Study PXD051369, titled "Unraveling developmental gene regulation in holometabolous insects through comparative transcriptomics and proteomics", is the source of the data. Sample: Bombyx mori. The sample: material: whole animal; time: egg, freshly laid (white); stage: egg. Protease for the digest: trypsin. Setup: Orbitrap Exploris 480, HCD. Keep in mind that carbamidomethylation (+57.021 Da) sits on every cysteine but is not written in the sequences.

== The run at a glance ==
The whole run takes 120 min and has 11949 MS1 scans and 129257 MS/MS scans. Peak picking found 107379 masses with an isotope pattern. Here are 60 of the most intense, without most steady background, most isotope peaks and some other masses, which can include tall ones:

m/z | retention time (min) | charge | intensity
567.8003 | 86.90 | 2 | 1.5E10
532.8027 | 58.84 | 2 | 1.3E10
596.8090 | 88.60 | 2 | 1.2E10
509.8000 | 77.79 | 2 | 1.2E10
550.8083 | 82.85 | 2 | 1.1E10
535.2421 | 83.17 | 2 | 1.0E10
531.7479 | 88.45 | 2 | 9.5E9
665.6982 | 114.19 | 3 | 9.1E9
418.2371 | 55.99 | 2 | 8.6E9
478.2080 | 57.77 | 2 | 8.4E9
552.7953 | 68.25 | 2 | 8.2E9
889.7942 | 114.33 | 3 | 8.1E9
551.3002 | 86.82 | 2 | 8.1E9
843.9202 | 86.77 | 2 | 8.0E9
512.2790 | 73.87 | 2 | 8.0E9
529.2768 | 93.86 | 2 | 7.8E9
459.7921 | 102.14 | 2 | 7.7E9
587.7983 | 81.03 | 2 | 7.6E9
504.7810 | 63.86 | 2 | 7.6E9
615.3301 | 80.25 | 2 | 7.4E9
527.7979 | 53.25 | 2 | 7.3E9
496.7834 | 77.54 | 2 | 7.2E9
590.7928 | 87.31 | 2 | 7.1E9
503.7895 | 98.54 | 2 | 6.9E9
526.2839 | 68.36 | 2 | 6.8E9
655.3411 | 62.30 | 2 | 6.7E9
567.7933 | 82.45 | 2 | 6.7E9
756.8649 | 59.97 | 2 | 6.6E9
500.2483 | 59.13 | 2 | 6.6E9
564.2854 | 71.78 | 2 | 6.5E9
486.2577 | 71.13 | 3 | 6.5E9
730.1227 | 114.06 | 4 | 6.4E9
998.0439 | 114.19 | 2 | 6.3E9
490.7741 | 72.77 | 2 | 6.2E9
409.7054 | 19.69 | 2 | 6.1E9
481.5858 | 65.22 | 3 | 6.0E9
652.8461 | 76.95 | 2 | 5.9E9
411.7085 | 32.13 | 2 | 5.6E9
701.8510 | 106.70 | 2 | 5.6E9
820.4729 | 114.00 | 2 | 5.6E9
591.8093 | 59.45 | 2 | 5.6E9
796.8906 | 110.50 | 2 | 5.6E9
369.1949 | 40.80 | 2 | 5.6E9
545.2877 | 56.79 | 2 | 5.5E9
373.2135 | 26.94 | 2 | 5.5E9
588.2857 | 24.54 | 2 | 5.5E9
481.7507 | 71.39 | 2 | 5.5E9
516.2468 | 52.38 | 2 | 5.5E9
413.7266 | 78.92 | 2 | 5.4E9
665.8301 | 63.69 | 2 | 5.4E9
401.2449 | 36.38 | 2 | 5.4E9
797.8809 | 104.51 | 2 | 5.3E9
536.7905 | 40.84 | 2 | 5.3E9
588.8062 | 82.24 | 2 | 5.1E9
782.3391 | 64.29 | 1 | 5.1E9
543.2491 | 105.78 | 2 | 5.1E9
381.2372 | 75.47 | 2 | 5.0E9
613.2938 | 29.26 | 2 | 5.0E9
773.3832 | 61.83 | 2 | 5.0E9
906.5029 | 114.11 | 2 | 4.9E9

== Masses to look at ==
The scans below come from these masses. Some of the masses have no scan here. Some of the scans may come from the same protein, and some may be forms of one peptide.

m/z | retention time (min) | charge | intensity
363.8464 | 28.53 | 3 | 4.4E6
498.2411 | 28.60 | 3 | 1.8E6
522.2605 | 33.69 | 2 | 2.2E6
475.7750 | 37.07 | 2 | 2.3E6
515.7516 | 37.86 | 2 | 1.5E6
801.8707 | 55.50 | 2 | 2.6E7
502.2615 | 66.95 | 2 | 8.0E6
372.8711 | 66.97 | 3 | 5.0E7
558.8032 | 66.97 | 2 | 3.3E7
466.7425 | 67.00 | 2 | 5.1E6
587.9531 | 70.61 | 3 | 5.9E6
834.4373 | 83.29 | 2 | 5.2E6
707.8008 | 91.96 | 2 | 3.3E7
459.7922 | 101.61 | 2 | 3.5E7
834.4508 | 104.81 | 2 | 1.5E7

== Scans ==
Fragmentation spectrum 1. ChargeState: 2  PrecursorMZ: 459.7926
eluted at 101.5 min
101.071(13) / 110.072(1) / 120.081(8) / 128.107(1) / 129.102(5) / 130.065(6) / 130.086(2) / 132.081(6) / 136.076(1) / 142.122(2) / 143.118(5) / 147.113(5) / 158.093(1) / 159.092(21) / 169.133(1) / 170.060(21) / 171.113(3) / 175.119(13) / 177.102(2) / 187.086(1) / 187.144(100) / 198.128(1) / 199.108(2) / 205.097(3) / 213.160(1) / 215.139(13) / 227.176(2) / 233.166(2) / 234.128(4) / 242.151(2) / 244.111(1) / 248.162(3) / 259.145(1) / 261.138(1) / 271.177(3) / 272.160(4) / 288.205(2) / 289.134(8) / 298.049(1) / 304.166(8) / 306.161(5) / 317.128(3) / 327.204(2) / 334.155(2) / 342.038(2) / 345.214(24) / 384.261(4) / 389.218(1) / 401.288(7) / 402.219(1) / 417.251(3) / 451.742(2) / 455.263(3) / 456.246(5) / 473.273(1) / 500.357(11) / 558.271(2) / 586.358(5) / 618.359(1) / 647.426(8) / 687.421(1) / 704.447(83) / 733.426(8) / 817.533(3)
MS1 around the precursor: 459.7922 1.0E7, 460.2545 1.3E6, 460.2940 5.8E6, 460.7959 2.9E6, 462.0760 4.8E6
Fragment ions: 175.119: y1+ | 288.205: y2+ | 401.288: y3+ | 500.357: y4+ | 647.426: y5+ | 704.447: y6+ | 817.533: y7+ | 215.139: b2+ | 272.160: b3+ | 158.093: y1-NH3+ | 271.177: y2-NH3+ | 384.261: y3-NH3+ | 687.421: y6-NH3+ | 187.144: a2+ | 143.118: int(LG-CO) | 171.113: int(LG) | 177.102: int(GF-CO) | 205.097: int(GF) | 213.160: int(VL) | 227.176: int(LL) | 304.166: int(GFV) | 417.251: int(LGFV) | 120.081: F immonium
Possible identities:
1. TLGFVLLR: 99%

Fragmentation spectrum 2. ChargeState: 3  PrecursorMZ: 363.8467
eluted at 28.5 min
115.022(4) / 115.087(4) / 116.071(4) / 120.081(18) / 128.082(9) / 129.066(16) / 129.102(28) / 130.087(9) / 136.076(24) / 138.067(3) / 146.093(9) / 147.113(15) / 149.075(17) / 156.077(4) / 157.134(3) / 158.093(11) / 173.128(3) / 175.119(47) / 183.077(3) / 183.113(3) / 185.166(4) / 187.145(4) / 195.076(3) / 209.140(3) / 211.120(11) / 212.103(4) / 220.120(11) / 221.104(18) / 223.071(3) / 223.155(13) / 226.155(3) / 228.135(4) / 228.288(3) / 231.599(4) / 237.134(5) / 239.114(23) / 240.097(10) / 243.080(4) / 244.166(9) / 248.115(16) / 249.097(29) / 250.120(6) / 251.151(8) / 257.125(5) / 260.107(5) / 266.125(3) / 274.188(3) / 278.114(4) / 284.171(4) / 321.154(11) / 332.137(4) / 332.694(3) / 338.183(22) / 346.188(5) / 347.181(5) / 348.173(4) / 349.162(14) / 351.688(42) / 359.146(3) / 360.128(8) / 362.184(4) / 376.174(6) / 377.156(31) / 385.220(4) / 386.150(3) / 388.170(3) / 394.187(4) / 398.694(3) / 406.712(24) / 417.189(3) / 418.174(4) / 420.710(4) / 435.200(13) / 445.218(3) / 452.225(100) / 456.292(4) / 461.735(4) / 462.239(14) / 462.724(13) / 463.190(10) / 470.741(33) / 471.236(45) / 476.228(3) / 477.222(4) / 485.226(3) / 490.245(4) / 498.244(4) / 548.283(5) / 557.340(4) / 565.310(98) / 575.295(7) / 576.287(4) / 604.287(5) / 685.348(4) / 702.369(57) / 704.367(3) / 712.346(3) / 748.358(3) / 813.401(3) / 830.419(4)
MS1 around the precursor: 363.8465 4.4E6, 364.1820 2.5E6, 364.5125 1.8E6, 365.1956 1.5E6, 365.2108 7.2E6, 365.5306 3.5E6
Fragment ions: 175.119: y1+ | 338.183: y2+ | 452.225: y3+ | 565.310: y4+ | 702.369: y5+ | 351.688: y5++ | 260.107: b2+ | 388.170: b3+ | 158.093: y1-NH3+ | 321.154: y2-NH3+ | 435.200: y3-NH3+ | 548.283: y4-NH3+ | 685.348: y5-NH3+ | 813.401: y6-NH3+ | 471.236: y7-NH3++ | 243.080: b2-NH3+ | 223.155: int(HI-CO) | 228.135: int(IN) | 250.120: int(NY-CO) | 251.151: int(HI) | 257.125: int(QQ) | 266.125: int(QH) | 278.114: int(NY) | 394.187: int(QQH) | 136.076: Y immonium
Possible identities:
1. MQQHINYR: 99%

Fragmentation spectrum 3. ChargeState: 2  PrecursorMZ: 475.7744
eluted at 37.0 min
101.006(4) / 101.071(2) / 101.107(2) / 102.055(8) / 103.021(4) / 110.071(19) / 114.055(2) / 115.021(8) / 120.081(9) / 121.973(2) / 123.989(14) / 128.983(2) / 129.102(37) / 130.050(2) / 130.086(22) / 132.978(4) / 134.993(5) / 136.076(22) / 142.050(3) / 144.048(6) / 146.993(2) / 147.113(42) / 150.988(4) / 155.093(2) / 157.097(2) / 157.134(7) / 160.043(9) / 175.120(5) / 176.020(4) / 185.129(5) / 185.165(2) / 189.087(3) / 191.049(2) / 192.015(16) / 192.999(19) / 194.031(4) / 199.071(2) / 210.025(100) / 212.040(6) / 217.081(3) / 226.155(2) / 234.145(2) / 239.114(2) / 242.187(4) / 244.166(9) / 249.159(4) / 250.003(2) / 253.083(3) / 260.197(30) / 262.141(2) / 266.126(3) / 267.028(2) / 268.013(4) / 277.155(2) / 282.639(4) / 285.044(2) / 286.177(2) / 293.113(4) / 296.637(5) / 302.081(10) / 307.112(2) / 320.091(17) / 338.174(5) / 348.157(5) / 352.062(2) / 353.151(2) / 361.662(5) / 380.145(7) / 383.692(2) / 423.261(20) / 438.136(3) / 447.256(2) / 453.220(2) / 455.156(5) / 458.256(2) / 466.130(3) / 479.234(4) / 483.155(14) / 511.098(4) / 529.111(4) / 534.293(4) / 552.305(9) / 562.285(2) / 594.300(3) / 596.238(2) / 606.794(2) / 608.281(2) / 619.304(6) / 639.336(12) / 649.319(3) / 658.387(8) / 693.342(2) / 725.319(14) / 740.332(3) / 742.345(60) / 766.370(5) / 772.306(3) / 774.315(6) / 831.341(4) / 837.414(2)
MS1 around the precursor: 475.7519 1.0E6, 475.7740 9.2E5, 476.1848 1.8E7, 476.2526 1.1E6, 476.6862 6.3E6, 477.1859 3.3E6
Fragment ions: 147.113: y1+ | 244.166: y2+ | 266.126: b2+ | 594.300: b5+ | 129.102: y1-H2O+ | 130.086: y1-NH3+ | 226.155: y2-H2O+ | 101.071: Q immonium | 101.107: K immonium | 110.071: H immonium
Possible identities:
1. HQTVQLPK: 85%
Looks chimeric with: LAFGDGKDK, charge 2, m/z 475.75; its peaks: 185.129: b2+ | 262.141: y2+ | 447.256: y4+ | 562.285: y5+ | 619.304: y6+ | 766.370: y7+ | 837.414: y8+

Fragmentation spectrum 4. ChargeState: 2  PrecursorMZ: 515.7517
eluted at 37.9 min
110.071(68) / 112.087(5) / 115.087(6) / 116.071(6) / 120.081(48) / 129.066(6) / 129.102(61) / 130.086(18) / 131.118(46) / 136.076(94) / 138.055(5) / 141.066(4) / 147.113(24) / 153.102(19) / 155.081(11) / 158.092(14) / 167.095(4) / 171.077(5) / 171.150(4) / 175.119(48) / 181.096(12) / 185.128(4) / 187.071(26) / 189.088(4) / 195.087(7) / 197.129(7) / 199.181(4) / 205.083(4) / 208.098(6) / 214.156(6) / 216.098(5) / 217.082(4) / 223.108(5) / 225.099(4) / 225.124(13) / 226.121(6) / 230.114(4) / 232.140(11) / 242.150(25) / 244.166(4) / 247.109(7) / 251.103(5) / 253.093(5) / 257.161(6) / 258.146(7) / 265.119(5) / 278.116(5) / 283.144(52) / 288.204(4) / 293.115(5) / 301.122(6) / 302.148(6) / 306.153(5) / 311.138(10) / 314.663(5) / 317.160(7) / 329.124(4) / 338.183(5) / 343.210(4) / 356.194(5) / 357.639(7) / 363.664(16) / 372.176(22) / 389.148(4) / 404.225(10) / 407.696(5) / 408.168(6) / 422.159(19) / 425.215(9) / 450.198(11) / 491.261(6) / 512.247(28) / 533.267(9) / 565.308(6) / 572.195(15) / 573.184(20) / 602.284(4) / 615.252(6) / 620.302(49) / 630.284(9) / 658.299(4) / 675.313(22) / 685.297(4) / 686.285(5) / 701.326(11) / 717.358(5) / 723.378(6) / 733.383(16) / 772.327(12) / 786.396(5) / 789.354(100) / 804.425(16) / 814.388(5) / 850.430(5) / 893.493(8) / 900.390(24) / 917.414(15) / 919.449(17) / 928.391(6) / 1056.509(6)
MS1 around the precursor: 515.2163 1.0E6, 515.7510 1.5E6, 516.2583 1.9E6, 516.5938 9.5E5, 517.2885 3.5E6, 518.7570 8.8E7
Fragment ions: 175.119: y1+ | 338.183: y2+ | 425.215: y3+ | 512.247: y4+ | 675.313: y5+ | 789.354: y6+ | 917.414: y7+ | 242.150: b2+ | 356.194: b3+ | 158.092: y1-NH3+ | 772.327: y6-NH3+ | 900.390: y7-NH3+ | 225.124: b2-NH3+ | 214.156: a2+ | 112.087: R-NH3 immonium | 136.076: Y immonium
Possible identities:
1. LQNYSSYR: 99%
Looks chimeric with: KNTFHDAISETQR, charge 3, m/z 516.26; its peaks: 404.225: y3+ | 491.261: b4+ | 533.267: y4+ | 620.302: y5+ | 733.383: y6+ | 804.425: y7+ | 814.388: b7+ | 919.449: y8+ | 1056.509: y9+

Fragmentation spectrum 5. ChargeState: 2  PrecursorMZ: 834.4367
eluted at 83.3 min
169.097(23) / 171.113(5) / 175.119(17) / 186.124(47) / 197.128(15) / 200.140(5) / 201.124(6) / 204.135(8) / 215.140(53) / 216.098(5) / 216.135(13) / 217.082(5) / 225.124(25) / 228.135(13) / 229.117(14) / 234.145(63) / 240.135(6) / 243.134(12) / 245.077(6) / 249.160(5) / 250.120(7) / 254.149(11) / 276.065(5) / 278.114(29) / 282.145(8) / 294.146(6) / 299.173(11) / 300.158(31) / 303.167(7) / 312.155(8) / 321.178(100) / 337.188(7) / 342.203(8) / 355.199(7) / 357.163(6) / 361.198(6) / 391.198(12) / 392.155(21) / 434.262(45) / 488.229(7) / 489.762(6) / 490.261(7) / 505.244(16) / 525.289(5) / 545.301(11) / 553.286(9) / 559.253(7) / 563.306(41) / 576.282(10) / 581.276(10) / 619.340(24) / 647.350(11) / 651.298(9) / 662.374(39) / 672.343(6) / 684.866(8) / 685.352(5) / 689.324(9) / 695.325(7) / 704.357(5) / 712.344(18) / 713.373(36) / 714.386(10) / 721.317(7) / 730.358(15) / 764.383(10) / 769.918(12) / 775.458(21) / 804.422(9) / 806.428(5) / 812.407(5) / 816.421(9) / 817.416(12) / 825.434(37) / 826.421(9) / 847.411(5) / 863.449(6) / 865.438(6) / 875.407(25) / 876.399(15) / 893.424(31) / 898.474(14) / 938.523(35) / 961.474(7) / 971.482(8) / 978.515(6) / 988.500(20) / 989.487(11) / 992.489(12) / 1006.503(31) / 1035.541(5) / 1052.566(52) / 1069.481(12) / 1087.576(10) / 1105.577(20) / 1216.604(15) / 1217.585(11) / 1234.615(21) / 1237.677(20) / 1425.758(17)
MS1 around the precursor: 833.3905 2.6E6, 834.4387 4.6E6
Fragment ions: nothing assigned
Possible identities: no confident match

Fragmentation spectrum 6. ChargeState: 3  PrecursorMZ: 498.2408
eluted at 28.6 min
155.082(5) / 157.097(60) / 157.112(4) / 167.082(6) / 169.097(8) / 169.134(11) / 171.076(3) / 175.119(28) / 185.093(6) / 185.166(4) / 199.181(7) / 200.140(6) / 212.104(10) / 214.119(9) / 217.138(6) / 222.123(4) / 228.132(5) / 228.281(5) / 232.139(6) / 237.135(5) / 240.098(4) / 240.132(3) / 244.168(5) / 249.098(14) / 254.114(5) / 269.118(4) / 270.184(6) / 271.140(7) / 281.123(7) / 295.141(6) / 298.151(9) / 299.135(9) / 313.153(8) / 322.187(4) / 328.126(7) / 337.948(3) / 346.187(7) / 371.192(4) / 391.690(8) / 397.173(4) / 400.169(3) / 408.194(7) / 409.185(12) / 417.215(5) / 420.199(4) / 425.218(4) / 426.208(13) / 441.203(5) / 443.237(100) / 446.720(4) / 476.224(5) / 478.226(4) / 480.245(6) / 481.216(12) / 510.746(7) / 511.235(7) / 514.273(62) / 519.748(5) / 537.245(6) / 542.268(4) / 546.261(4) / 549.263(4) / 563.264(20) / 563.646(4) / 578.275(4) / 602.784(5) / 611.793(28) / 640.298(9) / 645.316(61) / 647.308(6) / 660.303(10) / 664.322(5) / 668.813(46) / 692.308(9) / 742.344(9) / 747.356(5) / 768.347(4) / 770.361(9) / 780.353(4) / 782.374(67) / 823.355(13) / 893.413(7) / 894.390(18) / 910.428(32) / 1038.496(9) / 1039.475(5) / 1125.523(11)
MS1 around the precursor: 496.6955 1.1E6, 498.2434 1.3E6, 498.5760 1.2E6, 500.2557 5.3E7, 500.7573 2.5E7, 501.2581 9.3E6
Fragment ions: 175.119: y1+ | 346.187: y3+ | 443.237: y4+ | 222.123: y4++ | 514.273: y5+ | 645.316: y6+ | 782.374: y7+ | 391.690: y7++ | 910.428: y8+ | 1038.496: y9+ | 519.748: y9++ | 1125.523: y10+ | 563.264: y10++ | 611.793: y11++ | 640.298: y12++ | 668.813: y13++ | 157.097: b2+ | 214.119: b3+ | 271.140: b4+ | 602.784: b13++ | 426.208: y4-NH3+ | 893.413: y8-NH3+ | 511.235: y9-NH3++ | 660.303: y13-NH3++ | 481.216: b10-H2O++ | 155.082: int(GP) | 167.082: int(PS-H2O) | 169.097: int(AP) | 185.093: int(PS) | 212.104: int(GGP) | 295.141: int(PSQ-H2O) | 299.135: int(GGPS) | 313.153: int(PSQ)
Possible identities:
1. GVGGPSQQHMAPGNR: 99%

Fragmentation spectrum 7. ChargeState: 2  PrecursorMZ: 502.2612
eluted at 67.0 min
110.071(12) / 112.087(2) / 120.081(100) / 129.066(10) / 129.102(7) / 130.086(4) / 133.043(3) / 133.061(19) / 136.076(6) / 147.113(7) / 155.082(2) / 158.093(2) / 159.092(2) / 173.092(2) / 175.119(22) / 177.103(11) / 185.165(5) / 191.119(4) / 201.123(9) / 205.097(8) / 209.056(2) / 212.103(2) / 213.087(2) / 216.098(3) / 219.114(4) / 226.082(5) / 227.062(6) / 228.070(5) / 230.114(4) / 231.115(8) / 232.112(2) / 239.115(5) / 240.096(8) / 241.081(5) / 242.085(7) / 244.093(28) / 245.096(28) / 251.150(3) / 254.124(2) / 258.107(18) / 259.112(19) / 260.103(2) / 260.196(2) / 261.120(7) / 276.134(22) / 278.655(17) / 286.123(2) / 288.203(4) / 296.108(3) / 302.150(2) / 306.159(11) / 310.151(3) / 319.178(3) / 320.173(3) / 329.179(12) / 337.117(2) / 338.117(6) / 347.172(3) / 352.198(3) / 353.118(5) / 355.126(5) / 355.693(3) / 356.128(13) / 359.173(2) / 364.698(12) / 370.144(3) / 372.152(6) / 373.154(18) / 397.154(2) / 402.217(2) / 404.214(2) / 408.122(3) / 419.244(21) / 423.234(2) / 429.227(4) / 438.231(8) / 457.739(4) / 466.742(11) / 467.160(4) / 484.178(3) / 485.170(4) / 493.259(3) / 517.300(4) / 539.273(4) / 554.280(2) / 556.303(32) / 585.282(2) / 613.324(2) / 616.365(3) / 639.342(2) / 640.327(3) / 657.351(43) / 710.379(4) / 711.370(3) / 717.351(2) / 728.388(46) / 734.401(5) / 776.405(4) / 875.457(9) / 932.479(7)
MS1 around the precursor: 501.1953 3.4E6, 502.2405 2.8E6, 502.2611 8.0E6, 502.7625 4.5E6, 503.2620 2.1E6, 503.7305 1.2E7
Fragment ions: 175.119: y1+ | 306.159: y2+ | 419.244: y3+ | 556.303: y4+ | 278.655: y4++ | 657.351: y5+ | 329.179: y5++ | 728.388: y6+ | 364.698: y6++ | 875.457: y7+ | 438.231: y7++ | 932.479: y8+ | 466.742: y8++ | 129.066: b2+ | 276.134: b3+ | 347.172: b4+ | 585.282: b6+ | 158.093: y1-NH3+ | 402.217: y3-NH3+ | 539.273: y4-NH3+ | 639.342: y5-H2O+ | 640.327: y5-NH3+ | 320.173: y5-H2O++ | 710.379: y6-H2O+ | 355.693: y6-H2O++ | 429.227: y7-H2O++ | 457.739: y8-H2O++ | 319.178: a4+ | 493.259: precursor-H2O++ | 155.082: int(AT-H2O) | 173.092: int(AT) | 177.103: int(GF-CO) | 191.119: int(FA-CO) | 205.097: int(GF) | 219.114: int(FA) | 239.115: int(TH) | 251.150: int(HL) | 310.151: int(ATH) | 352.198: int(THL) | 423.234: int(ATHL) | 110.071: H immonium | 112.087: R-NH3 immonium | 120.081: F immonium
Possible identities:
1. AGFATHLMR: 99%

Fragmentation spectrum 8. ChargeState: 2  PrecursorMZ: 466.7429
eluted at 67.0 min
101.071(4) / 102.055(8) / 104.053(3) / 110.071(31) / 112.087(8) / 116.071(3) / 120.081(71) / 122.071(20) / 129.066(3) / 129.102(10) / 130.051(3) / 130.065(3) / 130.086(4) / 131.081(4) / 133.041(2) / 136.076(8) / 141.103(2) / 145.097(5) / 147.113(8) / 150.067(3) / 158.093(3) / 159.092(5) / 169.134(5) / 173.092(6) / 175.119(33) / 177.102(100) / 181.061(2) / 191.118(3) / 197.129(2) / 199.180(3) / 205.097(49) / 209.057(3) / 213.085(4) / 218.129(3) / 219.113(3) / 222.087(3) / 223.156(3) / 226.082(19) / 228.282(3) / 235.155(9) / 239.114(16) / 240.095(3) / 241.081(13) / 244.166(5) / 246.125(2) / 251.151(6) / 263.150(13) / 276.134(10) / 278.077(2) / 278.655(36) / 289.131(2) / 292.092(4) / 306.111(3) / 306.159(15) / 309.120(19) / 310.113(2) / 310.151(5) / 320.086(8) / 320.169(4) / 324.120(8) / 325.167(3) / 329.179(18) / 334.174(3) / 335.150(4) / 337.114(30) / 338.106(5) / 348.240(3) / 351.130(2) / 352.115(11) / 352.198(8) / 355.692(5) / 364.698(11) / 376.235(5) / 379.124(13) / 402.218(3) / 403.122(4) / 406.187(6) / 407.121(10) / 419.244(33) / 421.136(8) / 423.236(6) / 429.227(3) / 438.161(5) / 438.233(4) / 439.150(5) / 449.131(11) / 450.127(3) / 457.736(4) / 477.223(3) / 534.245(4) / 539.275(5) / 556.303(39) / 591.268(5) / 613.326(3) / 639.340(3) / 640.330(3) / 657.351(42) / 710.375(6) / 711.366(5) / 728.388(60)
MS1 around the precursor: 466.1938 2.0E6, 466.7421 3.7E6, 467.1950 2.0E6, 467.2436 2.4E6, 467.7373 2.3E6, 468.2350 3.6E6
Compared with scan 7, this peptide measures about 71.04 Da lighter. Shared peaks include scan 7's y3+, y4+, y4++, y5+, y5++, y6+, y6++ and y7++. Shifted by that mass: scan 7's b3+ to 205.097 (b2+ here), b4+ to 276.134 (b3+ here).
Fragment ions: 175.119: y1+ | 306.159: y2+ | 419.244: y3+ | 556.303: y4+ | 278.655: y4++ | 657.351: y5+ | 329.179: y5++ | 728.388: y6+ | 364.698: y6++ | 438.233: y7++ | 205.097: b2+ | 276.134: b3+ | 158.093: y1-NH3+ | 289.131: y2-NH3+ | 402.218: y3-NH3+ | 539.275: y4-NH3+ | 639.340: y5-H2O+ | 640.330: y5-NH3+ | 710.375: y6-H2O+ | 711.366: y6-NH3+ | 355.692: y6-H2O++ | 429.227: y7-H2O++ | 177.102: a2+ | 457.736: precursor-H2O++ | 145.097: int(AT-CO) | 173.092: int(AT) | 191.118: int(FA-CO) | 219.113: int(FA) | 223.156: int(HL-CO) | 239.114: int(TH) | 251.151: int(HL) | 310.151: int(ATH) | 352.198: int(THL) | 423.236: int(ATHL) | 104.053: M immonium | 110.071: H immonium | 112.087: R-NH3 immonium | 120.081: F immonium
Possible identities:
1. GFATHLMR: 99%

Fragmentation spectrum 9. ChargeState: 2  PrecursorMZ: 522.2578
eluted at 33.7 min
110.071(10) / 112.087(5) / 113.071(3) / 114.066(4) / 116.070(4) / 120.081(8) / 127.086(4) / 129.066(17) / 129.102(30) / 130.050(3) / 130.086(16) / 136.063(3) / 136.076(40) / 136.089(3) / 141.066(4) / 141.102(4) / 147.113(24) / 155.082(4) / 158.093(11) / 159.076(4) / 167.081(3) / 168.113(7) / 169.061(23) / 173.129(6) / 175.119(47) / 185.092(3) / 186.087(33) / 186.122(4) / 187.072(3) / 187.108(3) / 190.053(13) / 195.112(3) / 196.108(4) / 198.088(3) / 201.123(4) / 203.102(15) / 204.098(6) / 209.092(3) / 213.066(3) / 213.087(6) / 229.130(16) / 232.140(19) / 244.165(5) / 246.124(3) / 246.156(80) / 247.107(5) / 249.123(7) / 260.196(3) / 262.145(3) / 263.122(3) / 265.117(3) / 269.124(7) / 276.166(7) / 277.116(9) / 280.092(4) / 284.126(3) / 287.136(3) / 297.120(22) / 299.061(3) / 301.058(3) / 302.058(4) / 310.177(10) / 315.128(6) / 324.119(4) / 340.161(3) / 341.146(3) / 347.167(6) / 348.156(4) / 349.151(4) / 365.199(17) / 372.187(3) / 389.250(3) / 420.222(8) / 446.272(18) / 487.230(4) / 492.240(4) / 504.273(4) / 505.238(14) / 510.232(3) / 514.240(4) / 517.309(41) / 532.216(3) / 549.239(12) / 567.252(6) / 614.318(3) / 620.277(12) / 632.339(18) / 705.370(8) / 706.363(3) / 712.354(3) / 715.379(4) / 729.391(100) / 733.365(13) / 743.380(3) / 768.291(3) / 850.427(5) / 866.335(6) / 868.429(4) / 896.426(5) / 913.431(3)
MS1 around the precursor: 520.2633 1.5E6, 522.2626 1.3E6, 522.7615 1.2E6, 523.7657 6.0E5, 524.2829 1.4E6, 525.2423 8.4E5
Fragment ions: 175.119: y1+ | 276.166: y2+ | 389.250: y3+ | 446.272: y4+ | 517.309: y5+ | 632.339: y6+ | 729.391: y7+ | 365.199: y7++ | 187.072: b2+ | 315.128: b3+ | 158.093: y1-NH3+ | 614.318: y6-H2O+ | 712.354: y7-NH3+ | 420.222: y8-H2O++ | 169.061: b2-H2O+ | 297.120: b3-H2O+ | 159.076: a2+ | 287.136: a3+ | 284.126: int(PDA) | 341.146: int(QPD) | 112.087: R-NH3 immonium
Possible identities:
1. EGQPDAGLTR: 99%

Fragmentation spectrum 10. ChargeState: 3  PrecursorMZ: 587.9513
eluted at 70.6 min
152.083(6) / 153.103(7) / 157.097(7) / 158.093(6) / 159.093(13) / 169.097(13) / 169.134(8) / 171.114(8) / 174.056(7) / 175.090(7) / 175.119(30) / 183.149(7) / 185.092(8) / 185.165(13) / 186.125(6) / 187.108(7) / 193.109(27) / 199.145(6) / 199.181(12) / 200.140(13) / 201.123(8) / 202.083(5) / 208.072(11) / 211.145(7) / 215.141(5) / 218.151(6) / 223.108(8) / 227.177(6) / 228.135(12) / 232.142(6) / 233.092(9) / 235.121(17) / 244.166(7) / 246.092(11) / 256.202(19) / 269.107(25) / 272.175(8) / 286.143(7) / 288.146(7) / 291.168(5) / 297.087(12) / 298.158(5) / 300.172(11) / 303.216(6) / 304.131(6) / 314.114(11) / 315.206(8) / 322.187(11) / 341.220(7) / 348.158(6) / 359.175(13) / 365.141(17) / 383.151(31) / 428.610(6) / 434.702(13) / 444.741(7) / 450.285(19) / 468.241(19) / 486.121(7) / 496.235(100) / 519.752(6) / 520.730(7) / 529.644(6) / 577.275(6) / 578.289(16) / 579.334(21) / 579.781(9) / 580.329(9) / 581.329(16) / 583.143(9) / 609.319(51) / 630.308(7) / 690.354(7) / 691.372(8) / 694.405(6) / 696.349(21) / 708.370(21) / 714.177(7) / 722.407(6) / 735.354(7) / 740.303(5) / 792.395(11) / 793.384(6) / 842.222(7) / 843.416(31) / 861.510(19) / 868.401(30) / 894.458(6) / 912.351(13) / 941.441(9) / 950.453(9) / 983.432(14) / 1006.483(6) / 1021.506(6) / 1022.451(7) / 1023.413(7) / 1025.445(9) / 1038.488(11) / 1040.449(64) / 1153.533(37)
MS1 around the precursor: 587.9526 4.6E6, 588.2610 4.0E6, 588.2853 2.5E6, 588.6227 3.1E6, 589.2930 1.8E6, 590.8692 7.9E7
Fragment ions: 303.216: y2+ | 450.285: y3+ | 579.334: y4+ | 708.370: y5+ | 868.401: y6+ | 434.702: y6++ | 983.432: y7+ | 1040.449: y8+ | 520.730: y8++ | 1153.533: y9+ | 577.275: y9++ | 690.354: y11++ | 269.107: b2+ | 383.151: b3+ | 496.235: b4+ | 609.319: b5+ | 722.407: b6+ | 894.458: b8+ | 1022.451: y8-H2O+ | 1023.413: y8-NH3+ | 365.141: b3-H2O+ | 468.241: a4+ | 581.329: a5+ | 694.405: a6+ | 341.220: int(NLI) | 359.175: int(MNL)
Possible identities:
1. HMNLILGDCEEFRK: 99%

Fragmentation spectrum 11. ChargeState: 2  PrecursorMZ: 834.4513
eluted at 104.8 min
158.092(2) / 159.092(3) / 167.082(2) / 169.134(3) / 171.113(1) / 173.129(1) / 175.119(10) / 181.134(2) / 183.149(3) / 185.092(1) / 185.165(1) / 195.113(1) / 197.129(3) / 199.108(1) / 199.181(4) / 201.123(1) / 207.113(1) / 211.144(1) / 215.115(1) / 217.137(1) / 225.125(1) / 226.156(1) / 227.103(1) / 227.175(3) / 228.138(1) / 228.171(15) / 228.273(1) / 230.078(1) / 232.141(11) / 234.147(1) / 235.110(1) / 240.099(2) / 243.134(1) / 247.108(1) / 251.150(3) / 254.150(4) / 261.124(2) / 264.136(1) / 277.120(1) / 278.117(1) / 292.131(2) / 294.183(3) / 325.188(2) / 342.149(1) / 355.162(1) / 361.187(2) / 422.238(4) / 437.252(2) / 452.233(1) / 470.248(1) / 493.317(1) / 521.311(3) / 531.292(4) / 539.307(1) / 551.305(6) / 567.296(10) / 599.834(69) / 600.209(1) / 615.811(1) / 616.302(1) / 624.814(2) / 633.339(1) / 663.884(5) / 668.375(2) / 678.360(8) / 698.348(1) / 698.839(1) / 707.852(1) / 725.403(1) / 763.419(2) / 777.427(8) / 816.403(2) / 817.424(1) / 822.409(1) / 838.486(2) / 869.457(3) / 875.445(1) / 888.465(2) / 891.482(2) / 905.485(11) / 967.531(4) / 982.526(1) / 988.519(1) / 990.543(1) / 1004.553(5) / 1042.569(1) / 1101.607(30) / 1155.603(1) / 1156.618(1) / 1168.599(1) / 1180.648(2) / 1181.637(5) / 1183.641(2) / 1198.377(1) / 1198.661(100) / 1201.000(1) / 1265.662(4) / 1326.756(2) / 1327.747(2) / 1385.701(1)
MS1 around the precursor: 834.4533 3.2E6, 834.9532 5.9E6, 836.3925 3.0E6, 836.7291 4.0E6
Fragment ions: nothing assigned
Possible identities: no confident match

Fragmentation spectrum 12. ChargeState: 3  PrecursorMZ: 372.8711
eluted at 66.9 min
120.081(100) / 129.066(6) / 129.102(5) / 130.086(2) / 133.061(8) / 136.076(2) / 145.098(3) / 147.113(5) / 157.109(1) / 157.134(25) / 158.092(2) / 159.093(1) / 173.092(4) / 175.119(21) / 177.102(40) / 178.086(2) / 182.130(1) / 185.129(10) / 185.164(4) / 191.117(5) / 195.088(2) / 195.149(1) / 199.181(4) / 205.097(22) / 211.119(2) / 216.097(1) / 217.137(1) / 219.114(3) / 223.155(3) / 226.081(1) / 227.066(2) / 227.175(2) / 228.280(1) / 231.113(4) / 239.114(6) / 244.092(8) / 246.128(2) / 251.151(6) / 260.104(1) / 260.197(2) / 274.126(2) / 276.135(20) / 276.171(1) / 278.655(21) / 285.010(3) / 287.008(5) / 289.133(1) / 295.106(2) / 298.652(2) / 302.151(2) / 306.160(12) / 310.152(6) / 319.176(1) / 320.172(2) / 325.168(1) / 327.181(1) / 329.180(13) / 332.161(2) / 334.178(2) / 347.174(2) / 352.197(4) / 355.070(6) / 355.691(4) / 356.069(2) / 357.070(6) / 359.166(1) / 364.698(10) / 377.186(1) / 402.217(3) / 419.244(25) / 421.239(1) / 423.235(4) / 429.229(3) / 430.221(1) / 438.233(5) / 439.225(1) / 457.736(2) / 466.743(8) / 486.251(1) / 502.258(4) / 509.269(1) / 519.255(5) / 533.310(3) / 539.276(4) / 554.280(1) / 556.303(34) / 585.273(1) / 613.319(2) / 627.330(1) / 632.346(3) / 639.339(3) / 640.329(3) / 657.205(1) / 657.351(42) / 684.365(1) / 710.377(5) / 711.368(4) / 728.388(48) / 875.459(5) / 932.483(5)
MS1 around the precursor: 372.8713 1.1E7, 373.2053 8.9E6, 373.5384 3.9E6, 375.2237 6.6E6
Against scan 7, this peptide measures about 113.08 Da heavier. The two peak together, so the shorter may have broken off the longer in the ion source. The peaks in common include that scan's y5+, y5++, y6+, y6++, y7+, y7++, y8+ and y8++.
Fragment ions: 175.119: y1+ | 306.160: y2+ | 419.244: y3+ | 556.303: y4+ | 278.655: y4++ | 657.351: y5+ | 329.180: y5++ | 728.388: y6+ | 364.698: y6++ | 875.459: y7+ | 438.233: y7++ | 932.483: y8+ | 466.743: y8++ | 502.258: y9++ | 185.129: b2+ | 157.109: y1-H2O+ | 158.092: y1-NH3+ | 289.133: y2-NH3+ | 402.217: y3-NH3+ | 539.276: y4-NH3+ | 639.339: y5-H2O+ | 640.329: y5-NH3+ | 320.172: y5-H2O++ | 710.377: y6-H2O+ | 711.368: y6-NH3+ | 355.691: y6-H2O++ | 429.229: y7-H2O++ | 457.736: y8-H2O++ | 157.134: a2+ | 129.066: int(AG) | 145.098: int(AT-CO) | 173.092: int(AT) | 177.102: int(GF-CO) | 191.117: int(FA-CO) | 205.097: int(GF) | 211.119: int(TH-CO) | 219.114: int(FA) | 223.155: int(HL-CO) | 239.114: int(TH) | 251.151: int(HL) | 276.135: int(AGF) | 310.152: int(ATH) | 347.174: int(AGFA) | 352.197: int(THL) | 423.235: int(ATHL) | 120.081: F immonium
Possible identities:
1. IAGFATHLMR: 99%

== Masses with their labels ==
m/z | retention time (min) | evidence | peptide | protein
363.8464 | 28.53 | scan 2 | MQQHINYR | Sm protein B (Q2F5W1)
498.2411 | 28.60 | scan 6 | GVGGPSQQHMAPGNR | Sm protein B (Q2F5W1)
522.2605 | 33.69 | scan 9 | EGQPDAGLTR | RRM domain-containing protein (A0A8R2DKP8)
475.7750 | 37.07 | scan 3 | HQTVQLPK | RRM domain-containing protein (A0A8R2DKP8)
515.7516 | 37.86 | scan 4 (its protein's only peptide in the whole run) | LQNYSSYR | Golgin subfamily A conserved domain-containing protein (A0A8R2LUQ6) (rests on one peptide)
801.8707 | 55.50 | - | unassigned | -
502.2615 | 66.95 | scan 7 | AGFATHLMR | RpS17
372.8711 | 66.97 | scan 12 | IAGFATHLMR | RpS17
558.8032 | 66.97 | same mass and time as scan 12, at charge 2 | IAGFATHLMR | RpS17
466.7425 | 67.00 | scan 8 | GFATHLMR | RpS17
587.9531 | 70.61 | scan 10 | HMNLILGDCEEFRK | Sm protein B (Q2F5W1)
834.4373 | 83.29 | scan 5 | unassigned | -
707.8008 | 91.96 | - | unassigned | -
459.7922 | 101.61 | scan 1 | TLGFVLLR | Sm protein B (Q2F5W1)
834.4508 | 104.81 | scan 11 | unassigned | -

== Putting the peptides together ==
- Scans 1, 2, 6 and 10: 4 peptides of Sm protein B (778458, Q2F5W1). These scans cover residues 9-16, 37-50, 66-73 and 129-143 of its 187 residues.
- Scans 3 and 9: 2 peptides of RRM domain-containing protein (A0A8R2DKP8). These scans cover residues 447-464 of its 567 residues.
- Scans 7, 8 and 12: 3 peptides of Small ribosomal subunit protein eS17 (RpS17, Q5UAM5). These scans cover residues 50-59 of its 133 residues.